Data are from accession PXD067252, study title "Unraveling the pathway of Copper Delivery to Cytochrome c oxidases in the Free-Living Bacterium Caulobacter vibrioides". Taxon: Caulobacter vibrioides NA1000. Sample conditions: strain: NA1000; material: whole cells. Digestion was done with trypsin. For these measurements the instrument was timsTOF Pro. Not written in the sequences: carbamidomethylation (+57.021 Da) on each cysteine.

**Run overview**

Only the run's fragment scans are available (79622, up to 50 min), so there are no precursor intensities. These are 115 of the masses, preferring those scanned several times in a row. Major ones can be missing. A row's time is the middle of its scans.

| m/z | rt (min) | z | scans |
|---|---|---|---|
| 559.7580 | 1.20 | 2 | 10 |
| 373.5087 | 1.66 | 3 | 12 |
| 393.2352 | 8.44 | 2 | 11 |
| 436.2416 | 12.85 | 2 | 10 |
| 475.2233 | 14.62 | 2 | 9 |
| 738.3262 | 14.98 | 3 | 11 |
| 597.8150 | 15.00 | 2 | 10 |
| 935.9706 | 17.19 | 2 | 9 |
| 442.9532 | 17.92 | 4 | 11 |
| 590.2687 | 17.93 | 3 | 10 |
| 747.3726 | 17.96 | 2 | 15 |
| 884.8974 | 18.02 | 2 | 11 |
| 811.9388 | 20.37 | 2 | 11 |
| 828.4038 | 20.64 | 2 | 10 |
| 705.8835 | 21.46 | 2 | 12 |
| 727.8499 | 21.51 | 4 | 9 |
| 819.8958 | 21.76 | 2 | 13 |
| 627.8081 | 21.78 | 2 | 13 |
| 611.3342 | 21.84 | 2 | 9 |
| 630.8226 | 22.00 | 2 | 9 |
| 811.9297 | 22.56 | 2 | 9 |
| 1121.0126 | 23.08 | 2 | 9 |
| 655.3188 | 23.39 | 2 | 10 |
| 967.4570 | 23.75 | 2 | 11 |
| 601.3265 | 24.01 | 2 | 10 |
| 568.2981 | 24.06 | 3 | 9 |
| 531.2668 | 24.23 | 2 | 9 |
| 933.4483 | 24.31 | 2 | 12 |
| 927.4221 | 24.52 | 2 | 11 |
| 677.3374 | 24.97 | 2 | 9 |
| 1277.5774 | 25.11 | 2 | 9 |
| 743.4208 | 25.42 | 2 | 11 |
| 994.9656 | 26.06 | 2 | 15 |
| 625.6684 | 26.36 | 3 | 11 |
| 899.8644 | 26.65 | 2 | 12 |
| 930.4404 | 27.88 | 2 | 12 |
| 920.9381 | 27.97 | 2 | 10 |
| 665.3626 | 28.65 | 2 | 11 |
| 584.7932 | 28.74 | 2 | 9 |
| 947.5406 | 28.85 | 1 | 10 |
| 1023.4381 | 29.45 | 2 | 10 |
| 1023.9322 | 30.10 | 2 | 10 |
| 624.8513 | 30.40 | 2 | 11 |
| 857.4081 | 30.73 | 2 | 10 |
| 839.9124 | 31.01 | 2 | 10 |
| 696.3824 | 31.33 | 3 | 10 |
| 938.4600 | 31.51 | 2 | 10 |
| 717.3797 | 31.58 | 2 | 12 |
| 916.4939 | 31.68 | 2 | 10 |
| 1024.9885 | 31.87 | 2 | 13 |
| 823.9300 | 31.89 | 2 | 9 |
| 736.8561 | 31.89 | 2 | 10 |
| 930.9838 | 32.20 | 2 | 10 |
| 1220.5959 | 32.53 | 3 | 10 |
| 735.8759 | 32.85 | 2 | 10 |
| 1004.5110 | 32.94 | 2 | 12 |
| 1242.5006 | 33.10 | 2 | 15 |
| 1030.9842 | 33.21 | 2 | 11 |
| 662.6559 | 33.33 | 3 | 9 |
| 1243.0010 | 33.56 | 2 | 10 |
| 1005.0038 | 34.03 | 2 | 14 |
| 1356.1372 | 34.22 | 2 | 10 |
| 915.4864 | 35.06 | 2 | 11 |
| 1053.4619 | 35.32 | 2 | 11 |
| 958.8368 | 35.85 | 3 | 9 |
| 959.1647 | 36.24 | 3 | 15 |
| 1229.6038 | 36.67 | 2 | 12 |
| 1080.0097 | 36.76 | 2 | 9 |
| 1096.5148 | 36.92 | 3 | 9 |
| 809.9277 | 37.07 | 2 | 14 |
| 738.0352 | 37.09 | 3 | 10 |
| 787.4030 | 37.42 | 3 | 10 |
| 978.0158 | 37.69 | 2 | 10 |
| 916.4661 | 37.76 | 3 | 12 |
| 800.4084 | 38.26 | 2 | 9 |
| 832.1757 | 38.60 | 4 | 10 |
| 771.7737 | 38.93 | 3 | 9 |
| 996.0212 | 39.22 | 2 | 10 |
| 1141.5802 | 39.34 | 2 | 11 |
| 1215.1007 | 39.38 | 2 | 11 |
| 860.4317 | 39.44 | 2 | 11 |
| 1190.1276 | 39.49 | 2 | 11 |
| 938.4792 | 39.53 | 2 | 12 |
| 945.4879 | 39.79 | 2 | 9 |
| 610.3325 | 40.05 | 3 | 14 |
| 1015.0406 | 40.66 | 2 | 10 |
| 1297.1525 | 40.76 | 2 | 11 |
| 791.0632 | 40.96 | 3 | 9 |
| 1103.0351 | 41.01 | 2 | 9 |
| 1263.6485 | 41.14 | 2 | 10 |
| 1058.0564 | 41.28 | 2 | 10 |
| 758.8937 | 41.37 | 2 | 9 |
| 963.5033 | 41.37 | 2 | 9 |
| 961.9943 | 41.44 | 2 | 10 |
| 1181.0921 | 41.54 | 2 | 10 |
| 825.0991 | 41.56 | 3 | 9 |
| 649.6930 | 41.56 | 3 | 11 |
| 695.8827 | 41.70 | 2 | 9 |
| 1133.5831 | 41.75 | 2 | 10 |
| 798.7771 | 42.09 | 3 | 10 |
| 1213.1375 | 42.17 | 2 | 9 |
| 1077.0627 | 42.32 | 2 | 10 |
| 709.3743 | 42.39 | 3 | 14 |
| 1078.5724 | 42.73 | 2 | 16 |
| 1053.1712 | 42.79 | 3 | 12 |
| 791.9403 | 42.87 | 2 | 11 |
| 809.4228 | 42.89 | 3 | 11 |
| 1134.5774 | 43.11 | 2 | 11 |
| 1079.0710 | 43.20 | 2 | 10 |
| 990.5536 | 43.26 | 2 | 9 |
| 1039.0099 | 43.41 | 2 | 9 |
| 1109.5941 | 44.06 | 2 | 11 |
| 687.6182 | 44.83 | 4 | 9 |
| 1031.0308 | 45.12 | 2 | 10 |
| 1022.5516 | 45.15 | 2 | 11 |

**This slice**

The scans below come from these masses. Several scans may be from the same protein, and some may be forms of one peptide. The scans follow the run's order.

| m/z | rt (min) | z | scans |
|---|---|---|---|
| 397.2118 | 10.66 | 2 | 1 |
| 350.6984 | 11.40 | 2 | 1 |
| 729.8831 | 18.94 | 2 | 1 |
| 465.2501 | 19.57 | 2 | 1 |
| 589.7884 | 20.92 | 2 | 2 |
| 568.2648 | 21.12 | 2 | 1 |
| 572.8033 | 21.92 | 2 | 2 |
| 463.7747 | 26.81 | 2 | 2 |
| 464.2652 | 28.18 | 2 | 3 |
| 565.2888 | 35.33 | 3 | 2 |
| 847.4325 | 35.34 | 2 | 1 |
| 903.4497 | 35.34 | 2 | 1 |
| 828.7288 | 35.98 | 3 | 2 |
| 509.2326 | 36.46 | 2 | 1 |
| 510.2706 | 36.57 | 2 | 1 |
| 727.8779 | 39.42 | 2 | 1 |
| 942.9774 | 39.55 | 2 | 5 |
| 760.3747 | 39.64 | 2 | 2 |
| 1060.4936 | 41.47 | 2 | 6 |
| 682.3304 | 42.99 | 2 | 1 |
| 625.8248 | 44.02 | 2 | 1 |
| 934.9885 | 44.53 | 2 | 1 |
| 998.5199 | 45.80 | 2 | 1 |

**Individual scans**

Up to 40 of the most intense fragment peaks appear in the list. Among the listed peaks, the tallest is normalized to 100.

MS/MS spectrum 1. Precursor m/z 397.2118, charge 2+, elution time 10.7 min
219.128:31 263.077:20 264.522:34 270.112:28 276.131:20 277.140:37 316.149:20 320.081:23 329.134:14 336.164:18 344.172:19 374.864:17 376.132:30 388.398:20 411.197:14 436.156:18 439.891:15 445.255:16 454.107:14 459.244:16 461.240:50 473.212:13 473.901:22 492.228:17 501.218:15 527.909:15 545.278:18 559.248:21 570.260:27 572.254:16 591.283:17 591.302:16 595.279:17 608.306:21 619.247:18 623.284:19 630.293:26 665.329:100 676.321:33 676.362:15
Marked peaks:
461.24 → y5
608.31 → y6 +F
665.33 → y7 +G
316.15 → y3-17
591.28 → y6-17
630.29 → b7-17
Candidate sequences:
* KGFGAGEK - 0.90

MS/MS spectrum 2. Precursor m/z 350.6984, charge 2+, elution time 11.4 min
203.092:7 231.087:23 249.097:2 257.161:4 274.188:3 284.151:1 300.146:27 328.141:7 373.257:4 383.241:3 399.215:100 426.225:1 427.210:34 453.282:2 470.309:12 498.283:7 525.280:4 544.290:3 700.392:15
Marked peaks: nothing assigned
Candidate sequences:
* ARGPSGR - 0.50

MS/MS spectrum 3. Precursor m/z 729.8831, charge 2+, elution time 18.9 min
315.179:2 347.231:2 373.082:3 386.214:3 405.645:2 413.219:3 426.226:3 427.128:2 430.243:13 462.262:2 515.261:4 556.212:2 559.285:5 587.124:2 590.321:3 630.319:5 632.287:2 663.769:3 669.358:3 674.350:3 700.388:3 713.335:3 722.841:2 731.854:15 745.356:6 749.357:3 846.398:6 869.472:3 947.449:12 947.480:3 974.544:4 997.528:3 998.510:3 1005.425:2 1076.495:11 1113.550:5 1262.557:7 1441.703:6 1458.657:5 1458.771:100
Marked peaks:
347.23 → y3 +LSK
462.26 → y4 +D
590.32 → y5 +Q
315.18 → b3 +TGR
869.47 → b10
997.53 → b11 +Q
426.23 → b10-18(2+)
Candidate sequences:
* TGRGGQGLAAQDLSK - 0.90

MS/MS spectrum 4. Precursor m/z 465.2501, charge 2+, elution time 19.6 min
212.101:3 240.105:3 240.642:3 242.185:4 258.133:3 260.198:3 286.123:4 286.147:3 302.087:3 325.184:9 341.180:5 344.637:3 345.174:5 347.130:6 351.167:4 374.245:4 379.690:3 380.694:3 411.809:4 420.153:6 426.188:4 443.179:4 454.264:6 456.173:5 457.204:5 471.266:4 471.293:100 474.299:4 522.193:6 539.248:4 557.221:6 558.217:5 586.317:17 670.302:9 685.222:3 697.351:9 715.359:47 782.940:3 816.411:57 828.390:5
Marked peaks:
260.20 → y2 +IK
374.25 → y3 +N
471.29 → y4 +P
586.32 → y5 +D
715.36 → y6 +E
816.41 → y7 +T
670.30 → b6
242.19 → y2-18
454.26 → y4-17
697.35 → y6-18
443.18 → internal-TEDP
456.17 → internal-EDPN
Candidate sequences:
* LTEDPNIK - 0.99

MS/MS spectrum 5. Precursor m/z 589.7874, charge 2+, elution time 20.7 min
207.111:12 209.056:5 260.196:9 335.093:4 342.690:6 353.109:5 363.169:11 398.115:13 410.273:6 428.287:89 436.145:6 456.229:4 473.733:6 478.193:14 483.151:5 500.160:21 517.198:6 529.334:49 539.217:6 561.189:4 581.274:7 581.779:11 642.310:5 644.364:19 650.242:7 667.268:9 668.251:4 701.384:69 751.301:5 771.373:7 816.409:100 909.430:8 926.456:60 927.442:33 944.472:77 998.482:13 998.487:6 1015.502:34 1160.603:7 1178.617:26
Marked peaks:
260.20 → y2 +LK
428.29 → y4 +PA
529.33 → y5 +T
644.36 → y6 +D
701.38 → y7 +G
816.41 → y8 +D
944.47 → y9 +Q
1015.50 → y10 +A
363.17 → b3 +YAQ
478.19 → b4 +D
650.24 → b6 +GD
751.30 → b7 +T
926.46 → y9-18
927.44 → y9-17
998.48 → y10-17
517.20 → b5-18
207.11 → a2
581.27 → prec-17(2+)
Candidate sequences:
* YAQDGDTPALK - 0.99

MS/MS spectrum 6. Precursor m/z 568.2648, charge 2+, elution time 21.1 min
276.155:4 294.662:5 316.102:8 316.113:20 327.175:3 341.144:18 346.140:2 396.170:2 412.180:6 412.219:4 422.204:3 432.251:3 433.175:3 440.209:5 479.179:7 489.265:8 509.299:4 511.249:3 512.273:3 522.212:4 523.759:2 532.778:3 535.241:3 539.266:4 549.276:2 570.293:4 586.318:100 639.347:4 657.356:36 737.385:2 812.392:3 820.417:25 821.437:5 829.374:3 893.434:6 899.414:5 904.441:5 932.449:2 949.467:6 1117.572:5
Marked peaks:
432.25 → y4
489.27 → y5 +G
586.32 → y6 +P
657.36 → y7 +A
820.42 → y8 +Y
949.47 → y9 +E
316.11 → b3 +DAE
479.18 → b4 +Y
639.35 → y7-18
341.14 → internal-PGAD
Candidate sequences:
* DAEYAPGADVK - 0.99

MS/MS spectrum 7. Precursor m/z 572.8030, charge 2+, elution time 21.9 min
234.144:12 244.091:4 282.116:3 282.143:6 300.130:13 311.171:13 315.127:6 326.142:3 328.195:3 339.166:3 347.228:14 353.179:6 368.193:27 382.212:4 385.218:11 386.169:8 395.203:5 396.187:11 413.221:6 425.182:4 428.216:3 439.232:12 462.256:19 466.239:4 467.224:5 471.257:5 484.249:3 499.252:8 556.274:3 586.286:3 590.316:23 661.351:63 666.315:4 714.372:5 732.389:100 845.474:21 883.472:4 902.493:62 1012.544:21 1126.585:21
Against scan 3, the neutral mass is about 314.16 Da lighter. The peaks in common include that scan's y3, y4 and y5.
Marked peaks:
234.14 → y2 +SK
347.23 → y3 +L
462.26 → y4 +D
590.32 → y5 +Q
661.35 → y6 +A
732.39 → y7 +A
845.47 → y8 +L
902.49 → y9 +G
300.13 → b4
413.22 → b5 +L
484.25 → b6 +A
714.37 → y7-18
1012.54 → y10-18
282.12 → b4-18
395.20 → b5-18
396.19 → b5-17
466.24 → b6-18
467.22 → b6-17
666.32 → b8-17
385.22 → a5
244.09 → internal-QD
315.13 → internal-AQD
386.17 → internal-AAQD
428.22 → internal-AQDL
Candidate sequences:
* GGQGLAAQDLSK - 0.99

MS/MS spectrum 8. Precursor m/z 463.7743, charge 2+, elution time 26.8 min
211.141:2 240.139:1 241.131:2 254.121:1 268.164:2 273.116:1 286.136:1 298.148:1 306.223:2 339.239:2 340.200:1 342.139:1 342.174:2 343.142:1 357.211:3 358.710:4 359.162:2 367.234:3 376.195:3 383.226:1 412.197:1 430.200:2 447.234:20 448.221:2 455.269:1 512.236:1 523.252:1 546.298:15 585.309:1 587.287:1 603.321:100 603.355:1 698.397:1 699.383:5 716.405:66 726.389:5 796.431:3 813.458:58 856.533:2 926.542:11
Marked peaks:
376.20 → y3 +NSR
447.23 → y4 +A
546.30 → y5 +V
603.32 → y6 +G
716.41 → y7 +L
358.71 → y7(2+)
813.46 → y8 +P
211.14 → b2 +LP
359.16 → y3-17
430.20 → y4-17
585.31 → y6-18
698.40 → y7-18
699.38 → y7-17
796.43 → y8-17
306.22 → b3-18
455.27 → prec-17(2+)
926.54 → prec
268.16 → internal-PLG
342.17 → internal-GVAN
367.23 → internal-PLGV
Candidate sequences:
* LPLGVANSR - 0.99

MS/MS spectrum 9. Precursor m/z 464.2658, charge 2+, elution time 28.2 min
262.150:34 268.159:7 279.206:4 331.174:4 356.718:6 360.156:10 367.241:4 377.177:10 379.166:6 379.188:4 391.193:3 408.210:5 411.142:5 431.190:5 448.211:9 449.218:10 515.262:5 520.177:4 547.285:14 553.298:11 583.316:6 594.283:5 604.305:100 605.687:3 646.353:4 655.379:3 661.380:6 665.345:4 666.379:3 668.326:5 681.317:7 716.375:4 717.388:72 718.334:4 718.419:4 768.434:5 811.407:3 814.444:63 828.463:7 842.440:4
Relative to scan 8, this peptide measures about 0.98 Da heavier. Shifted by that mass: scan 8's y3 to 377.18, y4 to 448.21, y5 to 547.29, y6 to 604.31, y7 to 717.39.
Marked peaks:
262.15 → y2 +SR
377.18 → y3 +N(+0.98)
448.21 → y4 +A
547.29 → y5 +V
604.31 → y6 +G
717.39 → y7 +L
814.44 → y8 +P
666.38 → b7
360.16 → y3-17
431.19 → y4-17
553.30 → internal-PLGVAN(+0.98)
Candidate sequences:
* LPLGVAN(+0.98)SR - 0.99

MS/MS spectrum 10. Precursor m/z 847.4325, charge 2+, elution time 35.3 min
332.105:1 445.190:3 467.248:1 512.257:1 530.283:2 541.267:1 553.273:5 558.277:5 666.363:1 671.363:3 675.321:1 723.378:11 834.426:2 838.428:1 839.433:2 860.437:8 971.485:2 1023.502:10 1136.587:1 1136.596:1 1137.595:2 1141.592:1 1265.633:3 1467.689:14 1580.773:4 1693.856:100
Marked peaks:
553.27 → y5
666.36 → y6 +L
723.38 → y7 +G
860.44 → y8 +H
1023.50 → y9 +Y
512.26 → y9(2+)
1136.59 → y10 +I
1265.63 → y11 +E
1467.69 → y13 +SD
1580.77 → y14 +I
558.28 → b5
671.36 → b6 +I
834.43 → b7 +Y
971.49 → b8 +H
1141.59 → b10 +GL
530.28 → a5
838.43 → prec-18(2+)
1693.86 → prec
Candidate sequences:
* IISDEIYHGLSYAGR - 0.99

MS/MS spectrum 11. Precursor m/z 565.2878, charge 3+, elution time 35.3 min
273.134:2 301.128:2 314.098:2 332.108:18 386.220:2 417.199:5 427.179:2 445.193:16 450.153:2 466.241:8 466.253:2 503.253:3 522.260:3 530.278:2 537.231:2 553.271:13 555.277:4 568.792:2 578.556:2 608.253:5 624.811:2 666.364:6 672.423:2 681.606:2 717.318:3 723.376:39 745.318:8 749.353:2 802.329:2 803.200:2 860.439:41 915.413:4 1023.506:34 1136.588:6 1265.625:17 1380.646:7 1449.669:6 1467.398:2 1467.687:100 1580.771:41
The same neutral mass as scan 10, in a different charge state and at about the same time. Shared peaks include scan 10's y6, y7, y8, y9, y10, y11, y13 and y14.
Marked peaks:
466.24 → y4
553.27 → y5 +S
666.36 → y6 +L
723.38 → y7 +G
860.44 → y8 +H
1023.51 → y9 +Y
1136.59 → y10 +I
568.79 → y10(2+)
1265.63 → y11 +E
1380.65 → y12 +D
1467.69 → y13 +S
1580.77 → y14 +I
503.25 → y9-18(2+)
624.81 → y11-17(2+)
1449.67 → y13-18
273.13 → internal-YH-28
301.13 → internal-YH
314.10 → internal-SDE-18
332.11 → internal-SDE
445.19 → internal-ISDE
Candidate sequences:
* IISDEIYHGLSYAGR - 0.99

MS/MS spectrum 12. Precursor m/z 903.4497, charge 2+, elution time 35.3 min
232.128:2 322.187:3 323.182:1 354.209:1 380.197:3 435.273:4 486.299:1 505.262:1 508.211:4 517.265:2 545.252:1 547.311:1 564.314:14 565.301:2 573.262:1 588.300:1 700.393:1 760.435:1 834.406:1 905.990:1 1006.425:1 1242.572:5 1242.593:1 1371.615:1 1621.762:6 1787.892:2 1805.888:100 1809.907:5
Marked peaks:
573.26 → y5
1242.57 → y11
1371.62 → y12 +E
1621.76 → y14 +HL
322.19 → b3 +ALH
435.27 → b4 +L
564.31 → b5 +E
760.44 → b7 +PV
1805.89 → prec
Candidate sequences:
* ALHLEPVEIACGPEDR - 0.90

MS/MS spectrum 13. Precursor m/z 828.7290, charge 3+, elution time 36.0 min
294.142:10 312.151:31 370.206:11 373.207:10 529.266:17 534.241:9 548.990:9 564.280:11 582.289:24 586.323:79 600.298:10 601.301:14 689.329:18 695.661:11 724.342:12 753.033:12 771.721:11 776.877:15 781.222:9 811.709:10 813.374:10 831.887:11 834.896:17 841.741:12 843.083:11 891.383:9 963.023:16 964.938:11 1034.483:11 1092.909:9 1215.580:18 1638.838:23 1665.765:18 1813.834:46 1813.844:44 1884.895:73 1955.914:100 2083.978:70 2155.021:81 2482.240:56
Marked peaks:
586.32 → y6
1813.84 → y16
1884.90 → y17 +A
1955.91 → y18 +A
2083.98 → y19 +Q
2155.02 → y20 +A
529.27 → b5
600.30 → b6 +A
312.15 → b3-18
582.29 → b6-18
724.34 → b13-17(2+)
Candidate sequences:
* ETVAQAAFDPYRDAEYAPGADVK - 0.90

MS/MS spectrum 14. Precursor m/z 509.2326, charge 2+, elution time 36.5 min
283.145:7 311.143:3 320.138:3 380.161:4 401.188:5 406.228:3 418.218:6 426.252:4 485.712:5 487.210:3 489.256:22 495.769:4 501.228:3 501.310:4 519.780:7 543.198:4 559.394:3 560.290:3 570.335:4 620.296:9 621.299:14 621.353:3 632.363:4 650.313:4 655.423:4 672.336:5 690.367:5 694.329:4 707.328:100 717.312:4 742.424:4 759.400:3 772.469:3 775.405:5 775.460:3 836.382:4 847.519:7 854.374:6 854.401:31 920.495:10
Marked peaks:
418.22 → y3 +GWR
489.26 → y4 +A
620.30 → y5 +M
707.33 → y6 +S
854.40 → y7 +F
401.19 → y3-17
836.38 → y7-18
380.16 → b3-18
283.15 → a2
Candidate sequences:
* YFSMAGWR - 0.99

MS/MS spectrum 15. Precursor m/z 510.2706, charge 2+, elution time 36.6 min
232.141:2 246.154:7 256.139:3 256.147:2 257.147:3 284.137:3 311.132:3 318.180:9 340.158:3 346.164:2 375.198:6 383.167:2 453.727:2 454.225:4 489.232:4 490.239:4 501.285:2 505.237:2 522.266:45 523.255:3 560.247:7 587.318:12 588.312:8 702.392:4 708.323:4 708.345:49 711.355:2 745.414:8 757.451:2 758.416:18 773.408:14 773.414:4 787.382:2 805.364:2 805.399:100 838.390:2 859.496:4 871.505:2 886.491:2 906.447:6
Marked peaks:
246.15 → y2 +AR
375.20 → y3 +E
522.27 → y4 +F
708.35 → y5 +W
805.40 → y6 +P
906.45 → y7 +T
453.73 → y7(2+)
505.24 → y4-17
346.16 → y5-17(2+)
787.38 → y6-18
284.14 → internal-PW
560.25 → internal-PWFE
Candidate sequences:
* ITPWFEAR - 0.99

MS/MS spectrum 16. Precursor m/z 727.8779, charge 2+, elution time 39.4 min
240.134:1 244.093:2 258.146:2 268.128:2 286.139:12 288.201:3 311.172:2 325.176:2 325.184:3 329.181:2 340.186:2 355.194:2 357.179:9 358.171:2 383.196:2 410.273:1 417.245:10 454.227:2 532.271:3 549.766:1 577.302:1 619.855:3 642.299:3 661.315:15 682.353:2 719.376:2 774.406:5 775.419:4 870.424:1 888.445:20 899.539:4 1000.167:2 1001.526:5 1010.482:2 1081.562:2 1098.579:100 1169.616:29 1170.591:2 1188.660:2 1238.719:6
Marked peaks:
288.20 → y2 +LR
417.25 → y3 +E
532.27 → y4 +D
661.32 → y5 +E
774.41 → y6 +I
888.45 → y7 +N
1001.53 → y8 +I
1098.58 → y9 +P
1169.62 → y10 +A
286.14 → b3 +GDI
357.18 → b4 +A
454.23 → b5 +P
870.42 → y7-18
1081.56 → y9-17
268.13 → b3-18
258.15 → a3
329.18 → a4
719.38 → prec-17(2+)
Candidate sequences:
* GDIAPINIEDELR - 0.99

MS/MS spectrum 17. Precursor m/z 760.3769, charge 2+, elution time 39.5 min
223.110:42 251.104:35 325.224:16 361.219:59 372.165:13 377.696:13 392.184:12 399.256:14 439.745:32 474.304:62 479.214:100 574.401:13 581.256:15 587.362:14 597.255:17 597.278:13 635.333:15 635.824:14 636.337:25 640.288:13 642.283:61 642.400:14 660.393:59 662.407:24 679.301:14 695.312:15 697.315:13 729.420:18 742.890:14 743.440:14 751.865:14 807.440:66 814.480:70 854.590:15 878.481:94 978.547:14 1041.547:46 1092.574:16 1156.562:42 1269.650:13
Marked peaks:
361.22 → y3 +VSR
474.30 → y4 +I
660.39 → y6 +SV
807.44 → y7 +M(+15.99)
878.48 → y8 +A
439.75 → y8(2+)
1041.55 → y9 +Y
1156.56 → y10 +D
1269.65 → y11 +L
635.33 → y11(2+)
251.10 → b2 +SY
479.21 → b4 +LD
642.28 → b5 +Y
642.40 → y6-18
743.44 → y7-64
814.48 → y8-64
1092.57 → y10-64
695.31 → b6-18
223.11 → a2
751.87 → prec-17(2+)
392.18 → internal-YLD
Candidate sequences:
* SYLDYAM(+15.99)SVIVSR - 0.99

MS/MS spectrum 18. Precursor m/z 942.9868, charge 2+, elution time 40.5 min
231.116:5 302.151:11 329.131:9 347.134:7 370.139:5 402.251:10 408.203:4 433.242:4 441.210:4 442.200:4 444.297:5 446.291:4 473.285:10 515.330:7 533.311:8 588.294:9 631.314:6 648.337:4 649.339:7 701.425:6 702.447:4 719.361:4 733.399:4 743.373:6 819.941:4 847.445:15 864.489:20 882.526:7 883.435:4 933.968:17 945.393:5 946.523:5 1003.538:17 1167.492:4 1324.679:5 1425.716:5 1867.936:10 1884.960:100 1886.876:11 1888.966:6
Marked peaks:
402.25 → y3 +LNR
473.29 → y4 +A
733.40 → y6 +M(+15.99)L
847.45 → y7 +N
946.52 → y8 +V
1003.54 → y9 +G
1324.68 → y12 +SSF
433.24 → b4
648.34 → b6 +QS
231.12 → b2-18
302.15 → b3-18
631.31 → b6-17
933.97 → prec-18(2+)
1884.96 → prec
Candidate sequences:
* FTALQSSFGVNM(+15.99)LALNR - 0.99

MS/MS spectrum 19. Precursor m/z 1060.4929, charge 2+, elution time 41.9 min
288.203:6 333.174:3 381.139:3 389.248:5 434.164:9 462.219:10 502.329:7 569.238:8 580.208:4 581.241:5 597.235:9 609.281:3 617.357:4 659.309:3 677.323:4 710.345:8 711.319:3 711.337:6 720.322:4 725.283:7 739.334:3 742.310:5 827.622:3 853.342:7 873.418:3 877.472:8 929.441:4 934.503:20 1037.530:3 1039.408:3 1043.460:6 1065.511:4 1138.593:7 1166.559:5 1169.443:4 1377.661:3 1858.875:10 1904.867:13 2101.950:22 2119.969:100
Marked peaks:
288.20 → y2 +IR
389.25 → y3 +T
502.33 → y4 +L
617.36 → y5 +D
877.47 → y7 +PY
934.50 → y8 +G
1138.59 → y10 +GF
929.44 → y16(2+)
434.16 → b4
597.24 → b5 +Y
725.28 → b6 +Q
853.34 → b7 +Q
1039.41 → b9 +EG
1377.66 → y12-18
580.21 → b5-17
1169.44 → b10-17
2119.97 → prec
Candidate sequences:
* DFNGYQQEGFGPYDLTIR - 0.99

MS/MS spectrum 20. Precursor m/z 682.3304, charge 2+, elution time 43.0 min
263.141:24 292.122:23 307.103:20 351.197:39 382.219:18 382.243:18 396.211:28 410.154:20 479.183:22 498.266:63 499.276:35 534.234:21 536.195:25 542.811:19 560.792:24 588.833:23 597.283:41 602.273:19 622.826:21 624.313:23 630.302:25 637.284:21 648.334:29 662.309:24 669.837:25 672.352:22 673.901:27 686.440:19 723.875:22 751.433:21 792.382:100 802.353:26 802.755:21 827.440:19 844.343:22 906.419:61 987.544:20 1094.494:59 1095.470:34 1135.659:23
Marked peaks:
351.20 → y3 +FGK
498.27 → y4 +F
792.38 → y6 +YM
906.42 → y7 +N
1094.49 → y9 +GM
597.28 → y10(2+) +V
Candidate sequences:
* LGVGMNYMFFGK - 0.99

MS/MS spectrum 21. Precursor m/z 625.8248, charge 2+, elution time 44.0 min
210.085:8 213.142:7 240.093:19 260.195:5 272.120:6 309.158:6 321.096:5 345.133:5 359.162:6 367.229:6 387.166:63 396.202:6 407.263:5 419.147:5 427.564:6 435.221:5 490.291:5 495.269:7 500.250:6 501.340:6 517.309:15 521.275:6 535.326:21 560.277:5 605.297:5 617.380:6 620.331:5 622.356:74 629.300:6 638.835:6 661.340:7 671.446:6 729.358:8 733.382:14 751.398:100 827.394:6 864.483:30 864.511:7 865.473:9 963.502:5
Marked peaks:
260.20 → y2 +LK
407.26 → y3 +F
535.33 → y5 +GA
622.36 → y6 +S
751.40 → y7 +E
864.48 → y8 +L
240.09 → b2 +(-17.03)-QQ
387.17 → b3 +F
500.25 → b4 +L
629.30 → b5 +E
733.38 → y7-18
Candidate sequences:
* (-17.03)-QQFLESGAFLK - 0.99

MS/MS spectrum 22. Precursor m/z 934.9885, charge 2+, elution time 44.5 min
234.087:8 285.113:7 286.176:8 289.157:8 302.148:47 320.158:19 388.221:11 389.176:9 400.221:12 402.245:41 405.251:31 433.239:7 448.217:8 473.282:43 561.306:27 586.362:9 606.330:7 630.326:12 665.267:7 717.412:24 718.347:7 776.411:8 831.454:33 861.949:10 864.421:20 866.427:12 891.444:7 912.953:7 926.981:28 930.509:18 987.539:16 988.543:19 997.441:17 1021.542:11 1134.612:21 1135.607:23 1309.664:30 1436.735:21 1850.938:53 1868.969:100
Compared with scan 18, this peptide measures about 16.00 Da lighter. The peaks in common include that scan's b4, y3 and y4. Shifted by that mass: scan 18's y6 to 717.41, y7 to 831.45, y8 to 930.51, y9 to 987.54.
Marked peaks:
289.16 → y2 +NR
402.25 → y3 +L
473.28 → y4 +A
586.36 → y5 +L
717.41 → y6 +M
831.45 → y7 +N
930.51 → y8 +V
987.54 → y9 +G
1134.61 → y10 +F
1436.74 → y13 +QSS
320.16 → b3 +FTA
433.24 → b4 +L
561.31 → b5 +Q
302.15 → b3-18
630.33 → b6-18
718.35 → b7-17
864.42 → b8-18
405.25 → a4
1868.97 → prec
286.18 → internal-TAL
400.22 → internal-ALQS
988.54 → y9 isotope
1135.61 → y10 isotope
Candidate sequences:
* FTALQSSFGVNMLALNR - 0.99

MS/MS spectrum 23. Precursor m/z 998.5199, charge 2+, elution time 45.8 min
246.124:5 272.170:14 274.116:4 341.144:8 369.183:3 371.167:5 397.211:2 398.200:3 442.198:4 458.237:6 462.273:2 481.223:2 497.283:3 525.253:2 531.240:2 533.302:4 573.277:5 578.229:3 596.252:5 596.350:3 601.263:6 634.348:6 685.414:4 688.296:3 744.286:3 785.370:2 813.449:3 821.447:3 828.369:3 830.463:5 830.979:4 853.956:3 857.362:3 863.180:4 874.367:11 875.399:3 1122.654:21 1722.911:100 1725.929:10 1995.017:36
Marked peaks:
272.17 → y2 +PR
458.24 → y4 +AD
813.45 → y7 +ELI
1122.65 → y10 +PLV
1722.91 → y16
274.12 → b2 +SW
371.17 → b3 +P
874.37 → b8
369.18 → y3-18
481.22 → b5-18
596.25 → b6-18
246.12 → a2
341.14 → internal-PAGD
601.26 → internal-PAGDM(+15.99)L
Candidate sequences:
* SWPAGDM(+15.99)LPLVELIADPR - 0.90

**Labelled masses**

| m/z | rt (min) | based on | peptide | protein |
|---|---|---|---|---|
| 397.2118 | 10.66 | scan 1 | KGFGAGEK | Outer membrane protein (A0A0H3CFM0) |
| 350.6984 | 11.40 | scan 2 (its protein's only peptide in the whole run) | ARGPSGR (only a guess) | Uncharacterized protein (A0A258CWN7), if the peptide is right (rests on one peptide) |
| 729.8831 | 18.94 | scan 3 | TGRGGQGLAAQDLSK | gyrA |
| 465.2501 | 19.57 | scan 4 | LTEDPNIK | Choline dehydrogenase (A0A0H3CBD0) |
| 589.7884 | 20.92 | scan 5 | YAQDGDTPALK | Outer membrane protein (A0A0H3CFM0) |
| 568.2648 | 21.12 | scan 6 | DAEYAPGADVK | Choline dehydrogenase (A0A0H3CBD0) |
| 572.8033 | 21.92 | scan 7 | GGQGLAAQDLSK | gyrA |
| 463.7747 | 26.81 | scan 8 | LPLGVANSR | gyrA |
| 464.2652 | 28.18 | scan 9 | LPLGVAN(+0.98)SR | gyrA |
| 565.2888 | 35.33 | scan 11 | IISDEIYHGLSYAGR | Aminotransferase (A0A0H3CCD5) |
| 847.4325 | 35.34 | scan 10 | IISDEIYHGLSYAGR | Aminotransferase (A0A0H3CCD5) |
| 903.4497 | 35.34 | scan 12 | ALHLEPVEIACGPEDR | Aminotransferase (A0A0H3CCD5) |
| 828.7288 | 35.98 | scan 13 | ETVAQAAFDPYRDAEYAPGADVK | Choline dehydrogenase (A0A0H3CBD0) |
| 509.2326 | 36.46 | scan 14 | YFSMAGWR | Aminotransferase (A0A0H3CCD5) |
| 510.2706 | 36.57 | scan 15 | ITPWFEAR | Aminotransferase (A0A0H3CCD5) |
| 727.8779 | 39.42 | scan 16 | GDIAPINIEDELR | gyrA |
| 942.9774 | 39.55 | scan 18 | FTALQSSFGVNM(+15.99)LALNR | gyrA |
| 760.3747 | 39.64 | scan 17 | SYLDYAM(+15.99)SVIVSR | gyrA |
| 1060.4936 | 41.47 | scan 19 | DFNGYQQEGFGPYDLTIR | Choline dehydrogenase (A0A0H3CBD0) |
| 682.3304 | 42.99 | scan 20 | LGVGMNYMFFGK | Choline dehydrogenase (A0A0H3CBD0) |
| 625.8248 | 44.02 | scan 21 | (-17.03)-QQFLESGAFLK | Choline dehydrogenase (A0A0H3CBD0) |
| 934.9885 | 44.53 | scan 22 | FTALQSSFGVNMLALNR | gyrA |
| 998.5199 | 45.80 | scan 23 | SWPAGDM(+15.99)LPLVELIADPR | gyrA |

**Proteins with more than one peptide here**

- Scans 1 and 5: 2 peptides of Outer membrane protein (CCNA_03678, A0A0H3CFM0). These scans cover residues 163-173 and 195-202 of its 208 residues.
- Scans 3, 7, 8, 9, 16, 17, 18, 22 and 23: 7 peptides of DNA gyrase subunit A (gyrA, A0A0H3C8L4). These scans cover residues 15-27, 29-41, 331-347, 422-439, 607-615 and 825-839 of its 919 residues.
- Scans 4, 6, 13, 19, 20 and 21: 6 peptides of Choline dehydrogenase (CCNA_02725, A0A0H3CBD0). These scans cover residues 24-31, 175-192, 323-334, 339-349 and 432-454 of its 555 residues.
- Scans 10, 11, 12, 14 and 15: 4 peptides of Aminotransferase (CCNA_02539, A0A0H3CCD5). These scans cover residues 125-140, 190-204, 224-231 and 369-376 of its 381 residues.